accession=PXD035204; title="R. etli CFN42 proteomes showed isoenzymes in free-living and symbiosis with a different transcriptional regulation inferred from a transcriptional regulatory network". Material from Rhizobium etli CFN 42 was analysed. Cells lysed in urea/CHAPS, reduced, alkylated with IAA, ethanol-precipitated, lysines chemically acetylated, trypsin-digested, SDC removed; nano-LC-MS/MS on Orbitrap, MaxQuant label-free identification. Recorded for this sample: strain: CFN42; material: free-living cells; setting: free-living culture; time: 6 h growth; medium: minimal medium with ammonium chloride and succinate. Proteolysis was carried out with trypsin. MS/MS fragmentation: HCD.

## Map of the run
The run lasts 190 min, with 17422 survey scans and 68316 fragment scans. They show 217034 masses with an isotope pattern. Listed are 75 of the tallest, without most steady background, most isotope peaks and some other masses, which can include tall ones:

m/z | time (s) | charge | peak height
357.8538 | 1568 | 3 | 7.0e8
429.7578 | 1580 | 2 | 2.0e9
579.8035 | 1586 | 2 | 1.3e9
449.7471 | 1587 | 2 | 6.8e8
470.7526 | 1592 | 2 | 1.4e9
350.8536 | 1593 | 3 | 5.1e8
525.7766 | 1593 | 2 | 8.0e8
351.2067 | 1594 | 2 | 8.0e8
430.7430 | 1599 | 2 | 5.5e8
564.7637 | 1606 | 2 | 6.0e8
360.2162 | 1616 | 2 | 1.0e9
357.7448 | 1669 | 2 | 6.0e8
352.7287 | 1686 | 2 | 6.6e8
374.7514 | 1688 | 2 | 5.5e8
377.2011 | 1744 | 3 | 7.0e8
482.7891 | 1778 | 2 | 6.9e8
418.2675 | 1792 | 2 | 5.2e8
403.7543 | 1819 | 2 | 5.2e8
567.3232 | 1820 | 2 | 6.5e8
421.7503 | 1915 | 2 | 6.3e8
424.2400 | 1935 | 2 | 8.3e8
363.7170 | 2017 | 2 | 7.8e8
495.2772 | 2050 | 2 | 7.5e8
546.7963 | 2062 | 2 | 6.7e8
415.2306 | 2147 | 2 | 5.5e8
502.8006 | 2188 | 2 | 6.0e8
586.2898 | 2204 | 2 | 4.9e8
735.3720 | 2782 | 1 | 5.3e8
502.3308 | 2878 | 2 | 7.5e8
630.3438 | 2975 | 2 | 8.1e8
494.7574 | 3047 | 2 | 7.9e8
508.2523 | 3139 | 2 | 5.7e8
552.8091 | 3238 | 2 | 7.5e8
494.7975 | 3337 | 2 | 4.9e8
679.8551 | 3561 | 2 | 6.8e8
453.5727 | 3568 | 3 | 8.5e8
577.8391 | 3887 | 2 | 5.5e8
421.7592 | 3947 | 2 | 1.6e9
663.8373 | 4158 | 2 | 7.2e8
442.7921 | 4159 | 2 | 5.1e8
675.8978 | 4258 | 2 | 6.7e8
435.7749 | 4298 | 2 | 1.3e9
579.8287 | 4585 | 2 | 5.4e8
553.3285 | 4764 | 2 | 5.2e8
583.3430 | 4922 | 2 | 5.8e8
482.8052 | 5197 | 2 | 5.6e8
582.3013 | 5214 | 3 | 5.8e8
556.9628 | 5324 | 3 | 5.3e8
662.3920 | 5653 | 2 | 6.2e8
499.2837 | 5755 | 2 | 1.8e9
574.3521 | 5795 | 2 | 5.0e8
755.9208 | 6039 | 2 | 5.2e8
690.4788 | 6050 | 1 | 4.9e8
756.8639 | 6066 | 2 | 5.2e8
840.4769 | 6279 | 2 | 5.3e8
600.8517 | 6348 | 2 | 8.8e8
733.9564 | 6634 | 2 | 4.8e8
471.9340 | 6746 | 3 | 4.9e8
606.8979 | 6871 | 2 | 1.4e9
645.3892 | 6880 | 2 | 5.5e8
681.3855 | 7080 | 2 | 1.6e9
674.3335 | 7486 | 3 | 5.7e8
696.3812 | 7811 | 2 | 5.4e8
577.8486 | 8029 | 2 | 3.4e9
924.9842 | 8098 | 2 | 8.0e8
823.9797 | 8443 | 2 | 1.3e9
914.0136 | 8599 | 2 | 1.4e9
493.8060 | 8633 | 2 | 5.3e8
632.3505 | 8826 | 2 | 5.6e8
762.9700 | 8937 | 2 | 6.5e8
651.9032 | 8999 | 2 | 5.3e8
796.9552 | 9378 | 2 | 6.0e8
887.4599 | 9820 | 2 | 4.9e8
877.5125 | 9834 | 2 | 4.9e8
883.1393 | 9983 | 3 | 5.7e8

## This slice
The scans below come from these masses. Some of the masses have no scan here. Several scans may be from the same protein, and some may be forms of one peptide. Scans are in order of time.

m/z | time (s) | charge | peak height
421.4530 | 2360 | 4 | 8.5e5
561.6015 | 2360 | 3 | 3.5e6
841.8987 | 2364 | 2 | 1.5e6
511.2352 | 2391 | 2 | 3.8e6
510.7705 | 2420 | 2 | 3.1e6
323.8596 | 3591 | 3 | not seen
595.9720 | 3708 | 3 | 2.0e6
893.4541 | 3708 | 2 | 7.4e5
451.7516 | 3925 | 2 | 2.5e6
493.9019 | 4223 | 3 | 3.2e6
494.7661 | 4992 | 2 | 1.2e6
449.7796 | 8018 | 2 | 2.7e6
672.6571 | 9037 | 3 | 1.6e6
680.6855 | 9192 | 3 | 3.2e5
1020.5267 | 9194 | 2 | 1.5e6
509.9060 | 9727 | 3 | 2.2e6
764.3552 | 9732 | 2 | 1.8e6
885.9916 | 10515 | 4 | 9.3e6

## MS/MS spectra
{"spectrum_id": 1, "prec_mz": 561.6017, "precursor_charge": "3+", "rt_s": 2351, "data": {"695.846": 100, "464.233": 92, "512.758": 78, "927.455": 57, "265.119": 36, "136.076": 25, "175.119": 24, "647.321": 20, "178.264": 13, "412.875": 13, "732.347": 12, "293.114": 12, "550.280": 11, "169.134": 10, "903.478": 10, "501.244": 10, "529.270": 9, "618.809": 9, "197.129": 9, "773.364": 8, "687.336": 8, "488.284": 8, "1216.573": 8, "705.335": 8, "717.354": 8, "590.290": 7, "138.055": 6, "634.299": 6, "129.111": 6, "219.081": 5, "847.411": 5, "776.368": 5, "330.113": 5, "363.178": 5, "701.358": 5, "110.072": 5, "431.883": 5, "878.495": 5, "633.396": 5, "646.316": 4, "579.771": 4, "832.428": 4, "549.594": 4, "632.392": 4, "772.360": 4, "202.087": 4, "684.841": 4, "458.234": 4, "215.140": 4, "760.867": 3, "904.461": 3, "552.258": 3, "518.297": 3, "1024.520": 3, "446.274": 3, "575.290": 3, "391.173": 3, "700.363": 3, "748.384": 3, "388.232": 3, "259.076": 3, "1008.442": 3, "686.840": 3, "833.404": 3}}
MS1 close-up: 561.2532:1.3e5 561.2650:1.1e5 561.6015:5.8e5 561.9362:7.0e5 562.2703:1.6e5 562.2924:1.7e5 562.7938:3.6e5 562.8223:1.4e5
Marked peaks: y1 (175.12), y4 (488.28), y6 (700.36), y9(2+) (550.28), y10(2+) (618.81), y11(2+) (647.32), y11(3+) (431.88), y12(2+) (695.85), y12(3+) (464.23), b2 (293.11), y12-H2O(2+) (686.84), y12-NH3(2+) (687.34), a2 (265.12), immonium H (110.07), immonium Y (136.08)
Top hit: YEPGHNERPDVVDR
Match probability: 0.99
Runners-up: none found

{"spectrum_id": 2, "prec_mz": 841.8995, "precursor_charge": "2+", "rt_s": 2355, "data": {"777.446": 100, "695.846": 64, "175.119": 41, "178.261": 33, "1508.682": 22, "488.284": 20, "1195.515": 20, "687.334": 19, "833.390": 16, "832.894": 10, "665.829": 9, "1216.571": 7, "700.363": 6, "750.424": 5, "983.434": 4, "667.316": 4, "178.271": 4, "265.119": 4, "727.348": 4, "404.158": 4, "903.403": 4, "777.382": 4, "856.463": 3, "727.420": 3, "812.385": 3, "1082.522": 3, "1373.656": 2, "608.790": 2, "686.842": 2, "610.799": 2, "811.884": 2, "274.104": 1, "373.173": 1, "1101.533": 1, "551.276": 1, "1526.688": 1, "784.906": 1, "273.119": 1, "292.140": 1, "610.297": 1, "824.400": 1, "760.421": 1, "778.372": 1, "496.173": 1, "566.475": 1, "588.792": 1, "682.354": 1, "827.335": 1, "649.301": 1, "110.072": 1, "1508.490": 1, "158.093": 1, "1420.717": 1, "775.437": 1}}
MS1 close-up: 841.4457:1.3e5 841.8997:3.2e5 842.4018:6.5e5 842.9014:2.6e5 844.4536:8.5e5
The same neutral mass as scan 1, in a different charge state and at about the same time. Recurring here: that scan's y1, y4, y6 and y12(2+).
Marked peaks: y1 (175.12), y4 (488.28), y6 (700.36), y7 (856.46), y12(2+) (695.85), b7 (827.34), b8 (983.43), b10 (1195.52), b13 (1508.68), y1-NH3 (158.09), y2-NH3 (273.12), y6-H2O (682.35), y9-NH3 (1082.52), y10-NH3(2+) (610.30), y12-NH3 (1373.66), y12-H2O(2+) (686.84), y12-NH3(2+) (687.33), a2 (265.12), parent-H2O(2+) (832.89), parent-NH3(2+) (833.39), int PGH (292.14), immonium H (110.07), y10-NH3(2+) isotope (610.80)
Top hit: YEPGHNERPDVVDR
Match probability: 0.90
Runners-up: none found

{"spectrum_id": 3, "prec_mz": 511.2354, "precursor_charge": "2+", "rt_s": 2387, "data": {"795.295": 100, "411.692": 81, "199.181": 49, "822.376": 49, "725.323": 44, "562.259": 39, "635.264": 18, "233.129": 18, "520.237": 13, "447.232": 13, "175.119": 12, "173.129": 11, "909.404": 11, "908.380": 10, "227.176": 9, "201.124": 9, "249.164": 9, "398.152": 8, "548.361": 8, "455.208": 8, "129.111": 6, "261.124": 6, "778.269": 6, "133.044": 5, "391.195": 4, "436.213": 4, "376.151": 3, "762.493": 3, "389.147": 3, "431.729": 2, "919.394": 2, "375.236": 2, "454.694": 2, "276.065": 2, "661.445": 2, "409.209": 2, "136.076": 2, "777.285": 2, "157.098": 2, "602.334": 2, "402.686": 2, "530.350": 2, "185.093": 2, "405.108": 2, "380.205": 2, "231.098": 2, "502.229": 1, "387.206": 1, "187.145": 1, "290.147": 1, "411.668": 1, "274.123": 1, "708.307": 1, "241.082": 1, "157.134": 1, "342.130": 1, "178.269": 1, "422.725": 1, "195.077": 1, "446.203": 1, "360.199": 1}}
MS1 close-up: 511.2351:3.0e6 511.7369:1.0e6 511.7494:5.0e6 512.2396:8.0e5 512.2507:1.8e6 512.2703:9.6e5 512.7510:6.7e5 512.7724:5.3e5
Marked peaks: y1 (175.12), y2 (290.15), y3 (391.20), y4 (520.24), y5 (635.26), y6 (795.30), y6(2+) (398.15), y7 (908.38), y7(2+) (454.69), b2 (227.18), b3 (387.21), b4 (502.23), y6-H2O (777.29), y6-NH3 (778.27), y6-H2O(2+) (389.15), a2 (199.18), int C[Carbamidomethyl]DE (405.11), immonium C(cam) (133.04)
Top hit: LIC[Carbamidomethyl]DETDR
Match probability: 0.99
Runners-up: none found

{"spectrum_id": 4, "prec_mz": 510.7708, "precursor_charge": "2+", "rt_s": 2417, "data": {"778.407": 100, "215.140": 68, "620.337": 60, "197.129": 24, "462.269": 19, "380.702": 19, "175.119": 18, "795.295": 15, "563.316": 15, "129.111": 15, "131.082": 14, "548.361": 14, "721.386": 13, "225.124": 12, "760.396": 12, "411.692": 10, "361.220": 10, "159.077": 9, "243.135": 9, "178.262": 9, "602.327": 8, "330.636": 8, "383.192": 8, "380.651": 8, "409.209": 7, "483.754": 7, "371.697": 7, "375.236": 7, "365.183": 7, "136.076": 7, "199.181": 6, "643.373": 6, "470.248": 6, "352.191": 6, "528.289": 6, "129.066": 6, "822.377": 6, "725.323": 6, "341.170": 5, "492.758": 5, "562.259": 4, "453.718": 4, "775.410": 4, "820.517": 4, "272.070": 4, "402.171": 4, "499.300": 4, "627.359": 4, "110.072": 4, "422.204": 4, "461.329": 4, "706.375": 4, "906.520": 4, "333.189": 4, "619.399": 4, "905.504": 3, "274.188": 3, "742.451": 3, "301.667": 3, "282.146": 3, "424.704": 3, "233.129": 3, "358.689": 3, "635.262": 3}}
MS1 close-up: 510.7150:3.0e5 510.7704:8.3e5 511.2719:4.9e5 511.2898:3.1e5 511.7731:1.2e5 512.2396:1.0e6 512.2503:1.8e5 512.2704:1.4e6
Marked peaks: y1 (175.12), y2 (274.19), y3 (361.22), y4 (462.27), y5 (563.32), y6 (620.34), y7 (721.39), y8 (778.41), b2 (243.14), y6-H2O (602.33), y6-H2O(2+) (301.67), y7-H2O(2+) (352.19), y8-H2O (760.40), y8-H2O(2+) (380.70), b2-H2O (225.12), b3-H2O (282.15), b4-H2O (383.19), a2 (215.14), int GT-CO (131.08), int GT (159.08)
Top hit: EIGTGTTSVR
Match probability: 0.99
Runners-up: none found

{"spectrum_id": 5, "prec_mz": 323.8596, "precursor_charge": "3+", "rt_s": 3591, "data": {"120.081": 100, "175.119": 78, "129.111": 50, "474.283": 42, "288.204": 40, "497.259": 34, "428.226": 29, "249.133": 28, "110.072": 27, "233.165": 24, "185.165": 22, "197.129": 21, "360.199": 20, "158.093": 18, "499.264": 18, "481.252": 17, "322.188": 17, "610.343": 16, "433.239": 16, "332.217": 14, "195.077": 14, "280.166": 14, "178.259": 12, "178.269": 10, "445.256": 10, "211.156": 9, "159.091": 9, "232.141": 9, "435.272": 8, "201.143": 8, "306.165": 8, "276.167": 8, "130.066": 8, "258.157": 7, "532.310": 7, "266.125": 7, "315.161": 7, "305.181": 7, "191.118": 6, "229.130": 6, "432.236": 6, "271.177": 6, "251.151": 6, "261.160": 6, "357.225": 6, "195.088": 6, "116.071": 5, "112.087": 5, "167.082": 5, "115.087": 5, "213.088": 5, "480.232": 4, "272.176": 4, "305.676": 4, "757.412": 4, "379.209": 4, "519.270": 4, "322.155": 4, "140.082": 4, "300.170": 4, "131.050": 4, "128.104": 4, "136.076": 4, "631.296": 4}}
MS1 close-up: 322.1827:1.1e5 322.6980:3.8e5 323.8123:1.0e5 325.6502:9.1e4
Marked peaks: y1 (175.12), y2 (232.14), y3 (360.20), y4 (497.26), y4(2+) (249.13), y5 (610.34), y5(2+) (305.68), y6 (757.41), y6(2+) (379.21), y1-NH3 (158.09), y4-NH3 (480.23), a2 (185.17), int LF-CO (233.17), int LH (251.15), int LF (261.16), int HQ (266.13), immonium H (110.07), immonium R-NH3 (112.09), immonium F (120.08)
Top hit: VLFLHQGR
Match probability: 0.99
Runners-up: none found

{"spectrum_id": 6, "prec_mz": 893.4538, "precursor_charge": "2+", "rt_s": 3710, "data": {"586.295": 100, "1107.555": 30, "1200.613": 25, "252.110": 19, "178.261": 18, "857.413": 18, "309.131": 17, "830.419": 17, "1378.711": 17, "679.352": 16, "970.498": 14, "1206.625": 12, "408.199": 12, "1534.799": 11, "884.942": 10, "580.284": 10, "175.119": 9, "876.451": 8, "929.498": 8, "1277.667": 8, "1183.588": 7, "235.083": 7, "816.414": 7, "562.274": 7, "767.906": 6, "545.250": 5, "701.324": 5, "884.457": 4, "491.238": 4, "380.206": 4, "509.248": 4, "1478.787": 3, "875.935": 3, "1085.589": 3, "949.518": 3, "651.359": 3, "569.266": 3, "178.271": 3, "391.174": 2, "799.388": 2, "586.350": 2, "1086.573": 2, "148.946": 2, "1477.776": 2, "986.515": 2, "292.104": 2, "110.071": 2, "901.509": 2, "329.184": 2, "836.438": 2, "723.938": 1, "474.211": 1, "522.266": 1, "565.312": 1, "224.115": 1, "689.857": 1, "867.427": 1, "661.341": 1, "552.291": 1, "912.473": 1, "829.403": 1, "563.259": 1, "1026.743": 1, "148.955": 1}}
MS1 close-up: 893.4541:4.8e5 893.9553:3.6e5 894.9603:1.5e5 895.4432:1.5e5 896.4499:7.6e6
Marked peaks: y1 (175.12), y5 (586.30), y6 (701.32), y8 (857.41), y9 (970.50), y10 (1107.56), y11 (1206.63), y12 (1277.67), y13 (1378.71), y13(2+) (689.86), y14 (1477.78), y15 (1534.80), y15(2+) (767.91), y16(2+) (836.44), b2 (252.11), b3 (309.13), b4 (408.20), b5 (509.25), b6 (580.28), b7 (679.35), b8 (816.41), b9 (929.50), b10 (986.52), b11 (1085.59), b12 (1200.61), y5-NH3 (569.27), b2-NH3 (235.08), b3-NH3 (292.10), b4-NH3 (391.17), b5-H2O (491.24), b6-H2O (562.27), b6-NH3 (563.26), b7-H2O (661.34), b8-NH3 (799.39), b9-NH3 (912.47), b12-NH3 (1183.59), a2 (224.12), a4 (380.21), a6 (552.29), a7 (651.36), parent-H2O(2+) (884.46), parent-NH3(2+) (884.94), int GVTA (329.18), immonium H (110.07), y14 isotope (1478.79)
Top hit: NHGVTAVHLGVDPANER
Match probability: 0.99
Runners-up: none found

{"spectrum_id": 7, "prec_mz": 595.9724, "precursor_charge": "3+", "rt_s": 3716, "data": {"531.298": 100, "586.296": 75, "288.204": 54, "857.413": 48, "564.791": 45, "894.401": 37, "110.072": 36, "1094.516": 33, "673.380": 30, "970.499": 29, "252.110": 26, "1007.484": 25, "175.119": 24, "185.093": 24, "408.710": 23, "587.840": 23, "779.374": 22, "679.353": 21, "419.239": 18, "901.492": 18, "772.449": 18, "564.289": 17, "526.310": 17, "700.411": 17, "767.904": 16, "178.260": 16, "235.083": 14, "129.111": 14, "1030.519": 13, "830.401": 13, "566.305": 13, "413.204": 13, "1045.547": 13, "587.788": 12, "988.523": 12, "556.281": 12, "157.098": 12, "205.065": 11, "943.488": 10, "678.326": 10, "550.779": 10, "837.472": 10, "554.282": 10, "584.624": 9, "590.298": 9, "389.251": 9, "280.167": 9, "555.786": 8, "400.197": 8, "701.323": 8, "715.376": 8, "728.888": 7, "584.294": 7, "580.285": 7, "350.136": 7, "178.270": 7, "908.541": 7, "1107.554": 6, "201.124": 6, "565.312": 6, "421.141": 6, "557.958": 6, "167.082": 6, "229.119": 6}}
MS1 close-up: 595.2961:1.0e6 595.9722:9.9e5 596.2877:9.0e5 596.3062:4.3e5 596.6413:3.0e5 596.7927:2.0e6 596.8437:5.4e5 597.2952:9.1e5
Same neutral mass as scan 6, at another charge and at about the same time. Recurring here: that scan's b7, y1, y5, y6, y8, y9, y10 and y15(2+).
Marked peaks: y1 (175.12), y5 (586.30), y6 (701.32), y8 (857.41), y9 (970.50), y10 (1107.55), y10(2+) (554.28), y15(2+) (767.90), y16(3+) (557.96), b2 (252.11), b6 (580.29), b7 (679.35), b8(2+) (408.71), y3-H2O (400.20), b2-NH3 (235.08), parent-NH3(3+) (590.30), immonium H (110.07)
Top hit: NHGVTAVHLGVDPANER
Match probability: 0.99
Runners-up: none found
Further peaks fit a co-eluting peptide: M[Oxidation]GSEVFHTLR/2 at m/z 596.79, with b2 (205.07), y2 (288.20), y3 (389.25), b4 (421.14), y4 (526.31), y5 (673.38), y6 (772.45), y7 (901.49), y8 (988.52), y9 (1045.55)

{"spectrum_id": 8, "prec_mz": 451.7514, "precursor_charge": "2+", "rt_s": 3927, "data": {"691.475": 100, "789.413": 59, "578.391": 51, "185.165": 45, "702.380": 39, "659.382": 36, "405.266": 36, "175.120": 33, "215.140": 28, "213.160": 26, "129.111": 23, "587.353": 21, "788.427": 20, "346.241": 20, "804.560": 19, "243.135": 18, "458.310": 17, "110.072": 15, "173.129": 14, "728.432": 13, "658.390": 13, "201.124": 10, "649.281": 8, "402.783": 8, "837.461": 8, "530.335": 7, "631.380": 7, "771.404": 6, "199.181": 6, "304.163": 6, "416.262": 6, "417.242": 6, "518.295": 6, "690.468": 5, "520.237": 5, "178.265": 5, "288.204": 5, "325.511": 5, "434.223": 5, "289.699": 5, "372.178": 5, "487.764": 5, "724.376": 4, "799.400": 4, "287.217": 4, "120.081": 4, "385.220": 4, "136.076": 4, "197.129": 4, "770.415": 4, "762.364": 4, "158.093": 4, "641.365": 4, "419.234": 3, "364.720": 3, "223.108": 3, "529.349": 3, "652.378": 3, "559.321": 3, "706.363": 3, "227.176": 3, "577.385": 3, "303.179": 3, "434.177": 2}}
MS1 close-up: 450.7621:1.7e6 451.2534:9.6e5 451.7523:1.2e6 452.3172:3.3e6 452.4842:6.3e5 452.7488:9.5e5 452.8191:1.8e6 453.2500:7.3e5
Marked peaks: y1 (175.12), y2 (288.20), y4 (458.31), y5 (587.35), y6 (702.38), y7 (789.41), b2 (201.12), y1-NH3 (158.09), y7-H2O (771.40), a2 (173.13)
Top hit: LSDEGIIR
Match probability: 0.99
Runners-up: none found
Further peaks fit a co-eluting peptide: LEEIIQR/2 at m/z 450.76, with b2 (243.14), y2 (303.18), b3 (372.18), y3 (416.26), y4 (529.35), y5 (658.39)

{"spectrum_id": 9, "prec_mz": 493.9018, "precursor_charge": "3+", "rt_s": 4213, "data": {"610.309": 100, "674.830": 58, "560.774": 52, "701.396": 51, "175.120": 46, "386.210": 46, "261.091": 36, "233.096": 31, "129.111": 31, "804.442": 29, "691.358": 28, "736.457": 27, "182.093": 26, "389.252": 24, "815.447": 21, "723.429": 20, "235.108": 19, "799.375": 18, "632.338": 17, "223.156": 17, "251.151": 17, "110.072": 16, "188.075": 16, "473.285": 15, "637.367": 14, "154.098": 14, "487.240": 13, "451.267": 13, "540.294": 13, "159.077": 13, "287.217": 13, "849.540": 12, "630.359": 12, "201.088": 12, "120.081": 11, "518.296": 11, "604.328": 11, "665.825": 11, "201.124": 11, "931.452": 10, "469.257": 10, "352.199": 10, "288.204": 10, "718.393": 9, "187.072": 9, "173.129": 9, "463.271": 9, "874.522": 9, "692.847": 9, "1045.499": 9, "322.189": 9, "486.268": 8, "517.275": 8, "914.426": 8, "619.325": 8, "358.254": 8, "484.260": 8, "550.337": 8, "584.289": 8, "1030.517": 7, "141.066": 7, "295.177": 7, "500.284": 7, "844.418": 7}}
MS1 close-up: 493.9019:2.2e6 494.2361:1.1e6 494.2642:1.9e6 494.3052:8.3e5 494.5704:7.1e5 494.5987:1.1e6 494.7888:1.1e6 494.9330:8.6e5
Marked peaks: y1 (175.12), y4 (486.27), y6(2+) (386.21), y8(2+) (487.24), y9(2+) (560.77), y10(2+) (610.31), y11(2+) (674.83), b2 (261.09), y11-H2O(2+) (665.83), a2 (233.10), immonium F (120.08)
Top hit: MEVFSDERPVDR
Match probability: 0.99
Runners-up: none found
Further peaks fit a co-eluting peptide: VTLHVSPDNETIR/3 at m/z 494.26, with b2 (201.12), y2 (288.20), y3 (389.25), b4 (451.27), y4 (518.30), b5 (550.34), y5 (632.34), b6 (637.37), y7 (844.42), y8 (931.45), y9 (1030.52)

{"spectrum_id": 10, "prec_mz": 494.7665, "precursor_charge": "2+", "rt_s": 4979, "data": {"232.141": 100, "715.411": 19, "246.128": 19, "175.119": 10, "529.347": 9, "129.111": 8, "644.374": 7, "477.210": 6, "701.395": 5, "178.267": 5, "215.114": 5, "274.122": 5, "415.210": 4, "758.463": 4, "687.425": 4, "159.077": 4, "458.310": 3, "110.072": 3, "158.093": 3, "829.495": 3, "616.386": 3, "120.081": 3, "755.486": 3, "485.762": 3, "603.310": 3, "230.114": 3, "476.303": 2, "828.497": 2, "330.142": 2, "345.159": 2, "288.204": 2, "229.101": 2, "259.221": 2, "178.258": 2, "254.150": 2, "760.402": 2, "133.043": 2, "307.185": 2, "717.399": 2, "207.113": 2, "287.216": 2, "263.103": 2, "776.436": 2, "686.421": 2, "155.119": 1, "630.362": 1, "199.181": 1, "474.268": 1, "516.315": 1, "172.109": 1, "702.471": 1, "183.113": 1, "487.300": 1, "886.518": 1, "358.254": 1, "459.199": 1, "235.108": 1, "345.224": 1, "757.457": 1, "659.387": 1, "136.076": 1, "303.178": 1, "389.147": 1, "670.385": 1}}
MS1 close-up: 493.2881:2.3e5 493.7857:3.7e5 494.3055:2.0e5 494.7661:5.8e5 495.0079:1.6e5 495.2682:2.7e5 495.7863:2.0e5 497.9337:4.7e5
Marked peaks: y1 (175.12), y2 (288.20), y4 (458.31), y5 (529.35), y6 (644.37), y7 (715.41), y8 (828.50), b2 (274.12), b3 (345.16), y1-NH3 (158.09), a1 (133.04), a2 (246.13), parent-H2O(2+) (485.76)
Top hit: C[Carbamidomethyl]LADAGIIR
Match probability: 0.99
Runners-up: none found

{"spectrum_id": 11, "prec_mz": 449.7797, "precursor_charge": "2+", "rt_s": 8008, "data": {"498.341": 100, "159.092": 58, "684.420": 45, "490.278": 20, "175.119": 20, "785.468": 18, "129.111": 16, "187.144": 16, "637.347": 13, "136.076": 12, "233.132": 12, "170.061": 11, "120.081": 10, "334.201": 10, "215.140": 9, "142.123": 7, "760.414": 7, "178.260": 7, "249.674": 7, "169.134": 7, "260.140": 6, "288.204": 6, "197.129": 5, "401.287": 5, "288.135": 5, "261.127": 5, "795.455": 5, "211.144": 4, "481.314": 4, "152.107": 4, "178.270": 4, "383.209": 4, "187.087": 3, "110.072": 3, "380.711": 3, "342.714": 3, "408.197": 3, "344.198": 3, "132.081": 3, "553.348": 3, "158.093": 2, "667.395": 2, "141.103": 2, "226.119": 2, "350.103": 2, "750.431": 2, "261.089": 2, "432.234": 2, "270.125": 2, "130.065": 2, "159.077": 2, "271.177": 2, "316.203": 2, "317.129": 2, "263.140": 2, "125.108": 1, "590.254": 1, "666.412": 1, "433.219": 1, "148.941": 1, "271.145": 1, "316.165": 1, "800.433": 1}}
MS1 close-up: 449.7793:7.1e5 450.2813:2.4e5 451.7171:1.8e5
Marked peaks: y1 (175.12), y2 (288.20), y3 (401.29), y4 (498.34), y4(2+) (249.67), y5 (684.42), y5(2+) (342.71), y6 (785.47), b2 (215.14), y1-NH3 (158.09), y2-NH3 (271.18), y4-NH3 (481.31), y5-NH3 (667.40), y5-NH3(2+) (334.20), b2-H2O (197.13), b3-H2O (383.21), a2 (187.14), int PL (211.14), int TW-CO (260.14), int TW-H2O (270.13), int TW (288.14), immonium W (159.09)
Top hit: LTWPLIR
Match probability: 0.99
Runners-up: none found

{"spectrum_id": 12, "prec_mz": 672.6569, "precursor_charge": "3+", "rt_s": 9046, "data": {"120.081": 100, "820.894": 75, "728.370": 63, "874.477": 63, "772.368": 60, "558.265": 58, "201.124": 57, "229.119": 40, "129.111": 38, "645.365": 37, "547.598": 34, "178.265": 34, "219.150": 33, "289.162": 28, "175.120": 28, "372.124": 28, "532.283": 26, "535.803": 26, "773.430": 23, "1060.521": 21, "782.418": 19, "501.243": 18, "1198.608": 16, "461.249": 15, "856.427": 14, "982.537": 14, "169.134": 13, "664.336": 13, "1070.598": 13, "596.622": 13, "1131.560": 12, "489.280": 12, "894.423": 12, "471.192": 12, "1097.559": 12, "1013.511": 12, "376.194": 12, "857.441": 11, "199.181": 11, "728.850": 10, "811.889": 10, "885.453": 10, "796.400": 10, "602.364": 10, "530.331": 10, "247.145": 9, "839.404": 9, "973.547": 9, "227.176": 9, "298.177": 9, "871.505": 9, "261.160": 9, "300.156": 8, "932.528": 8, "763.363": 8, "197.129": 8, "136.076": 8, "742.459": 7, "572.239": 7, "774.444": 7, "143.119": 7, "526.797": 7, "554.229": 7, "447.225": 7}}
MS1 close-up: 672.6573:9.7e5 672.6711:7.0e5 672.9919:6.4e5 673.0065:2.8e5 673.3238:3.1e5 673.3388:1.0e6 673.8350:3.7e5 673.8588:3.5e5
Marked peaks: y1 (175.12), y4 (530.33), y5 (645.37), y6 (782.42), y8 (982.54), y9 (1097.56), y10 (1198.61), y11(2+) (664.34), y12(2+) (728.85), y13(2+) (772.37), y14(2+) (820.89), y14(3+) (547.60), y15(2+) (894.42), y15(3+) (596.62), b2 (229.12), y13-H2O(2+) (763.36), y14-H2O(2+) (811.89), a2 (201.12), immonium F (120.08)
Top hit: DLFPSEETDSLHDIIER
Match probability: 0.99
Runners-up: none found

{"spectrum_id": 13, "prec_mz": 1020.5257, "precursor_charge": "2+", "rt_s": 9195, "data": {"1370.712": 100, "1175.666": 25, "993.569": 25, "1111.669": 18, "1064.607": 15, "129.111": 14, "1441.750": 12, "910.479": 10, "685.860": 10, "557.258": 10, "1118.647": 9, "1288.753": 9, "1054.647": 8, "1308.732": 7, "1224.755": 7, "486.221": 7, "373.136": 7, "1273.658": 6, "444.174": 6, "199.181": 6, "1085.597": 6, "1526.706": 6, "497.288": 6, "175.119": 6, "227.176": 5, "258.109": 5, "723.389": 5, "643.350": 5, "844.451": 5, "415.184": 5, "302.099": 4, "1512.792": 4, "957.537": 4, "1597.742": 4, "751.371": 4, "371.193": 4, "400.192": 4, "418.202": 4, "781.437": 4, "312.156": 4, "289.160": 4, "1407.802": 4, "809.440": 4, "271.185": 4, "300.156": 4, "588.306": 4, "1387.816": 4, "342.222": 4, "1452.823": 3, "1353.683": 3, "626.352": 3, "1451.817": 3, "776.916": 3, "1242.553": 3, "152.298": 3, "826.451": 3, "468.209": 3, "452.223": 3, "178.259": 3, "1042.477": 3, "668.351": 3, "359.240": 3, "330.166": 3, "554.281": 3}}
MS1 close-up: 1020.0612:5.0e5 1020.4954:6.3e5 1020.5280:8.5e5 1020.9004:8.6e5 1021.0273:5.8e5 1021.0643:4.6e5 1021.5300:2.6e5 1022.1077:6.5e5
Marked peaks: y1 (175.12), y3 (359.24), y7 (844.45), y8 (957.54), y9 (1085.60), y11 (1273.66), y12 (1370.71), y12(2+) (685.86), y13 (1441.75), y14 (1512.79), b2 (227.18), y7-H2O (826.45), y12-NH3 (1353.68), a2 (199.18), int DAA (258.11), int LAD (300.16), int ADD (302.10), int ADDA (373.14), int LADD (415.18), int NELE (486.22)
Top hit: ILADDAAPGMQINELELAR
Match probability: 0.99
Runners-up: none found

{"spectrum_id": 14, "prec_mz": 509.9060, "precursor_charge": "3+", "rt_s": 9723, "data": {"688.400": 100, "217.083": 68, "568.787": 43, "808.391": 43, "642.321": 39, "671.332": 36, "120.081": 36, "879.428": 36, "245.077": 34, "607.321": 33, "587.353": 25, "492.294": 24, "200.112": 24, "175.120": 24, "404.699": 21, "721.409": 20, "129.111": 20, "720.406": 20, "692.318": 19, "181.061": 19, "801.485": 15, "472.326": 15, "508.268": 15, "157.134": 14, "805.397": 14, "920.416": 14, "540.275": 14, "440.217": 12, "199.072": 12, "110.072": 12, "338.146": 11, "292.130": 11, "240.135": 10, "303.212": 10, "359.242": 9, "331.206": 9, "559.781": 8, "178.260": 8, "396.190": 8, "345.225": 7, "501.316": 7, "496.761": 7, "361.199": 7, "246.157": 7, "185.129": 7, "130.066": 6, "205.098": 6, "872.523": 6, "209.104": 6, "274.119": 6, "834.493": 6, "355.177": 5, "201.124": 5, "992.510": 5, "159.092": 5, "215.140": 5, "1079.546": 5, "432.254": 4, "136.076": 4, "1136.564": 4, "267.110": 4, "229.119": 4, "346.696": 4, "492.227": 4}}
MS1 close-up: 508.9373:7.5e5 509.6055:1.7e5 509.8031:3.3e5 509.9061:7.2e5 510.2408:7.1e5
Marked peaks: y1 (175.12), y2 (361.20), y3 (508.27), y4 (671.33), y5 (808.39), y5(2+) (404.70), y6 (879.43), y6(2+) (440.22), y7 (992.51), y7(2+) (496.76), y8 (1079.55), y8(2+) (540.28), y9 (1136.56), y9(2+) (568.79), y10(2+) (642.32), b2 (245.08), y5-NH3(2+) (396.19), y9-H2O(2+) (559.78), a2 (217.08), int LA-CO (157.13), int LA (185.13), int SL (201.12), int FG (205.10), int AH (209.10), int FGS-H2O (274.12), int FGS (292.13), immonium H (110.07), immonium F (120.08), immonium Y (136.08), immonium W (159.09)
Top hit: DEFGSLAHYFWR
Match probability: 0.99
Runners-up: none found
Further peaks fit a co-eluting peptide: EHAPWALLDFGIR/3 at m/z 508.94, with b2 (267.11), b3 (338.15), y3 (345.23), y4 (492.29), y5 (607.32), b6 (692.32), y6 (720.41), b7 (805.40)

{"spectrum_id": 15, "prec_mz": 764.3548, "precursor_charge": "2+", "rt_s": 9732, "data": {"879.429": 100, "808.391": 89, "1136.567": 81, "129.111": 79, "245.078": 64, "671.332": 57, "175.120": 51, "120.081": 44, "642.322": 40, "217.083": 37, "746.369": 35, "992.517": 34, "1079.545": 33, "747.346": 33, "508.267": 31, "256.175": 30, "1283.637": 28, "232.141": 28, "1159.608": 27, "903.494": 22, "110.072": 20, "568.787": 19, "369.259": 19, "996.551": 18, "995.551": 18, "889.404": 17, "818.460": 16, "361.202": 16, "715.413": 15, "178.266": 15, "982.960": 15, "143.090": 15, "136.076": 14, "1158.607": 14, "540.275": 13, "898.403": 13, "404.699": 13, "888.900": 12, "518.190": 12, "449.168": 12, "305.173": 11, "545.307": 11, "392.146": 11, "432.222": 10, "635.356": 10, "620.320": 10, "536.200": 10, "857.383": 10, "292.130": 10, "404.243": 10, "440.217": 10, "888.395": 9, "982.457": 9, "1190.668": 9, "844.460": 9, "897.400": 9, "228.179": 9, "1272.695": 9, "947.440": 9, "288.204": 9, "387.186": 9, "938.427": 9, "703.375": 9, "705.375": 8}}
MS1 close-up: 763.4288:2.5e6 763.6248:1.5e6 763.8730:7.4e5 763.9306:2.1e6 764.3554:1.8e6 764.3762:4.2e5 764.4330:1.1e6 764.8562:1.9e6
The same neutral mass as scan 14, in a different charge state and at about the same time. Shared peaks include that scan's y6, y6(2+), y7, y8, y8(2+), y9, y9(2+) and y10(2+).
Marked peaks: y1 (175.12), y2 (361.20), y3 (508.27), y4 (671.33), y5 (808.39), y6 (879.43), y6(2+) (440.22), y7 (992.52), y8 (1079.55), y8(2+) (540.28), y9 (1136.57), y9(2+) (568.79), y10 (1283.64), y10(2+) (642.32), b2 (245.08), b3 (392.15), b4 (449.17), b5 (536.20), b8 (857.38), b5-H2O (518.19), a2 (217.08), int FGS (292.13), immonium H (110.07), immonium F (120.08), immonium Y (136.08)
Top hit: DEFGSLAHYFWR
Match probability: 0.99
Runners-up: none found

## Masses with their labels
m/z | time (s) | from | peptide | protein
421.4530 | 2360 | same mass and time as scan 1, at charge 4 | YEPGHNERPDVVDR | tag
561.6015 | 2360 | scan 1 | YEPGHNERPDVVDR | tag
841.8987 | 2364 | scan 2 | YEPGHNERPDVVDR | tag
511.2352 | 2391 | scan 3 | LIC[Carbamidomethyl]DETDR | ntrB
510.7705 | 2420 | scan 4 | EIGTGTTSVR | Probable transcriptional regulator protein (Q2KCW9)
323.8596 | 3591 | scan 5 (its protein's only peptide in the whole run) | VLFLHQGR | Probable amino acid ABC transporter, ATP-binding protein (Q2K1K3) (rests on one peptide)
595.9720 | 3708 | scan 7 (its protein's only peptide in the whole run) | NHGVTAVHLGVDPANER | Probable acetyltransferase protein (Q2K9Y0) (rests on one peptide)
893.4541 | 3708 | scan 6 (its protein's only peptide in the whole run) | NHGVTAVHLGVDPANER | Probable acetyltransferase protein (Q2K9Y0) (rests on one peptide)
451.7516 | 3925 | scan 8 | LSDEGIIR | Probable transcriptional regulator protein (Q2KCW9)
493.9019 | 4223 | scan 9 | MEVFSDERPVDR | ntrB
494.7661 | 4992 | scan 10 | C[Carbamidomethyl]LADAGIIR | tag
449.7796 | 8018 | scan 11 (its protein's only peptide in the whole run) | LTWPLIR | TRAP transporter large permease protein (A0A7W6ZHJ9) (rests on one peptide)
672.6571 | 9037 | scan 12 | DLFPSEETDSLHDIIER | Probable transcriptional regulator protein (Q2KCW9)
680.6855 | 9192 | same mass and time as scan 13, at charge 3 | ILADDAAPGMQINELELAR | Probable transcriptional regulator protein (Q2KCW9)
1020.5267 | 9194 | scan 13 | ILADDAAPGMQINELELAR | Probable transcriptional regulator protein (Q2KCW9)
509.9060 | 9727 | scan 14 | DEFGSLAHYFWR | tag
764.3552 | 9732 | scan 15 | DEFGSLAHYFWR | tag
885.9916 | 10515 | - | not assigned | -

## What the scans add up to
- Scans 1, 2, 10, 14 and 15: 3 peptides of DNA-3-methyladenine glycosylase I protein (tag, Q2KC10). These scans cover residues 91-99 and 119-144 of its 209 residues.
- Scans 3 and 9: 2 peptides of histidine kinase (ntrB, Q2K8V3). These scans cover residues 181-188 and 196-207 of its 384 residues.
- Scans 4, 8, 12 and 13: 4 peptides of Probable transcriptional regulator protein (RHE_CH00496, Q2KCW9). These scans cover residues 49-56, 72-88 and 94-122 of its 299 residues.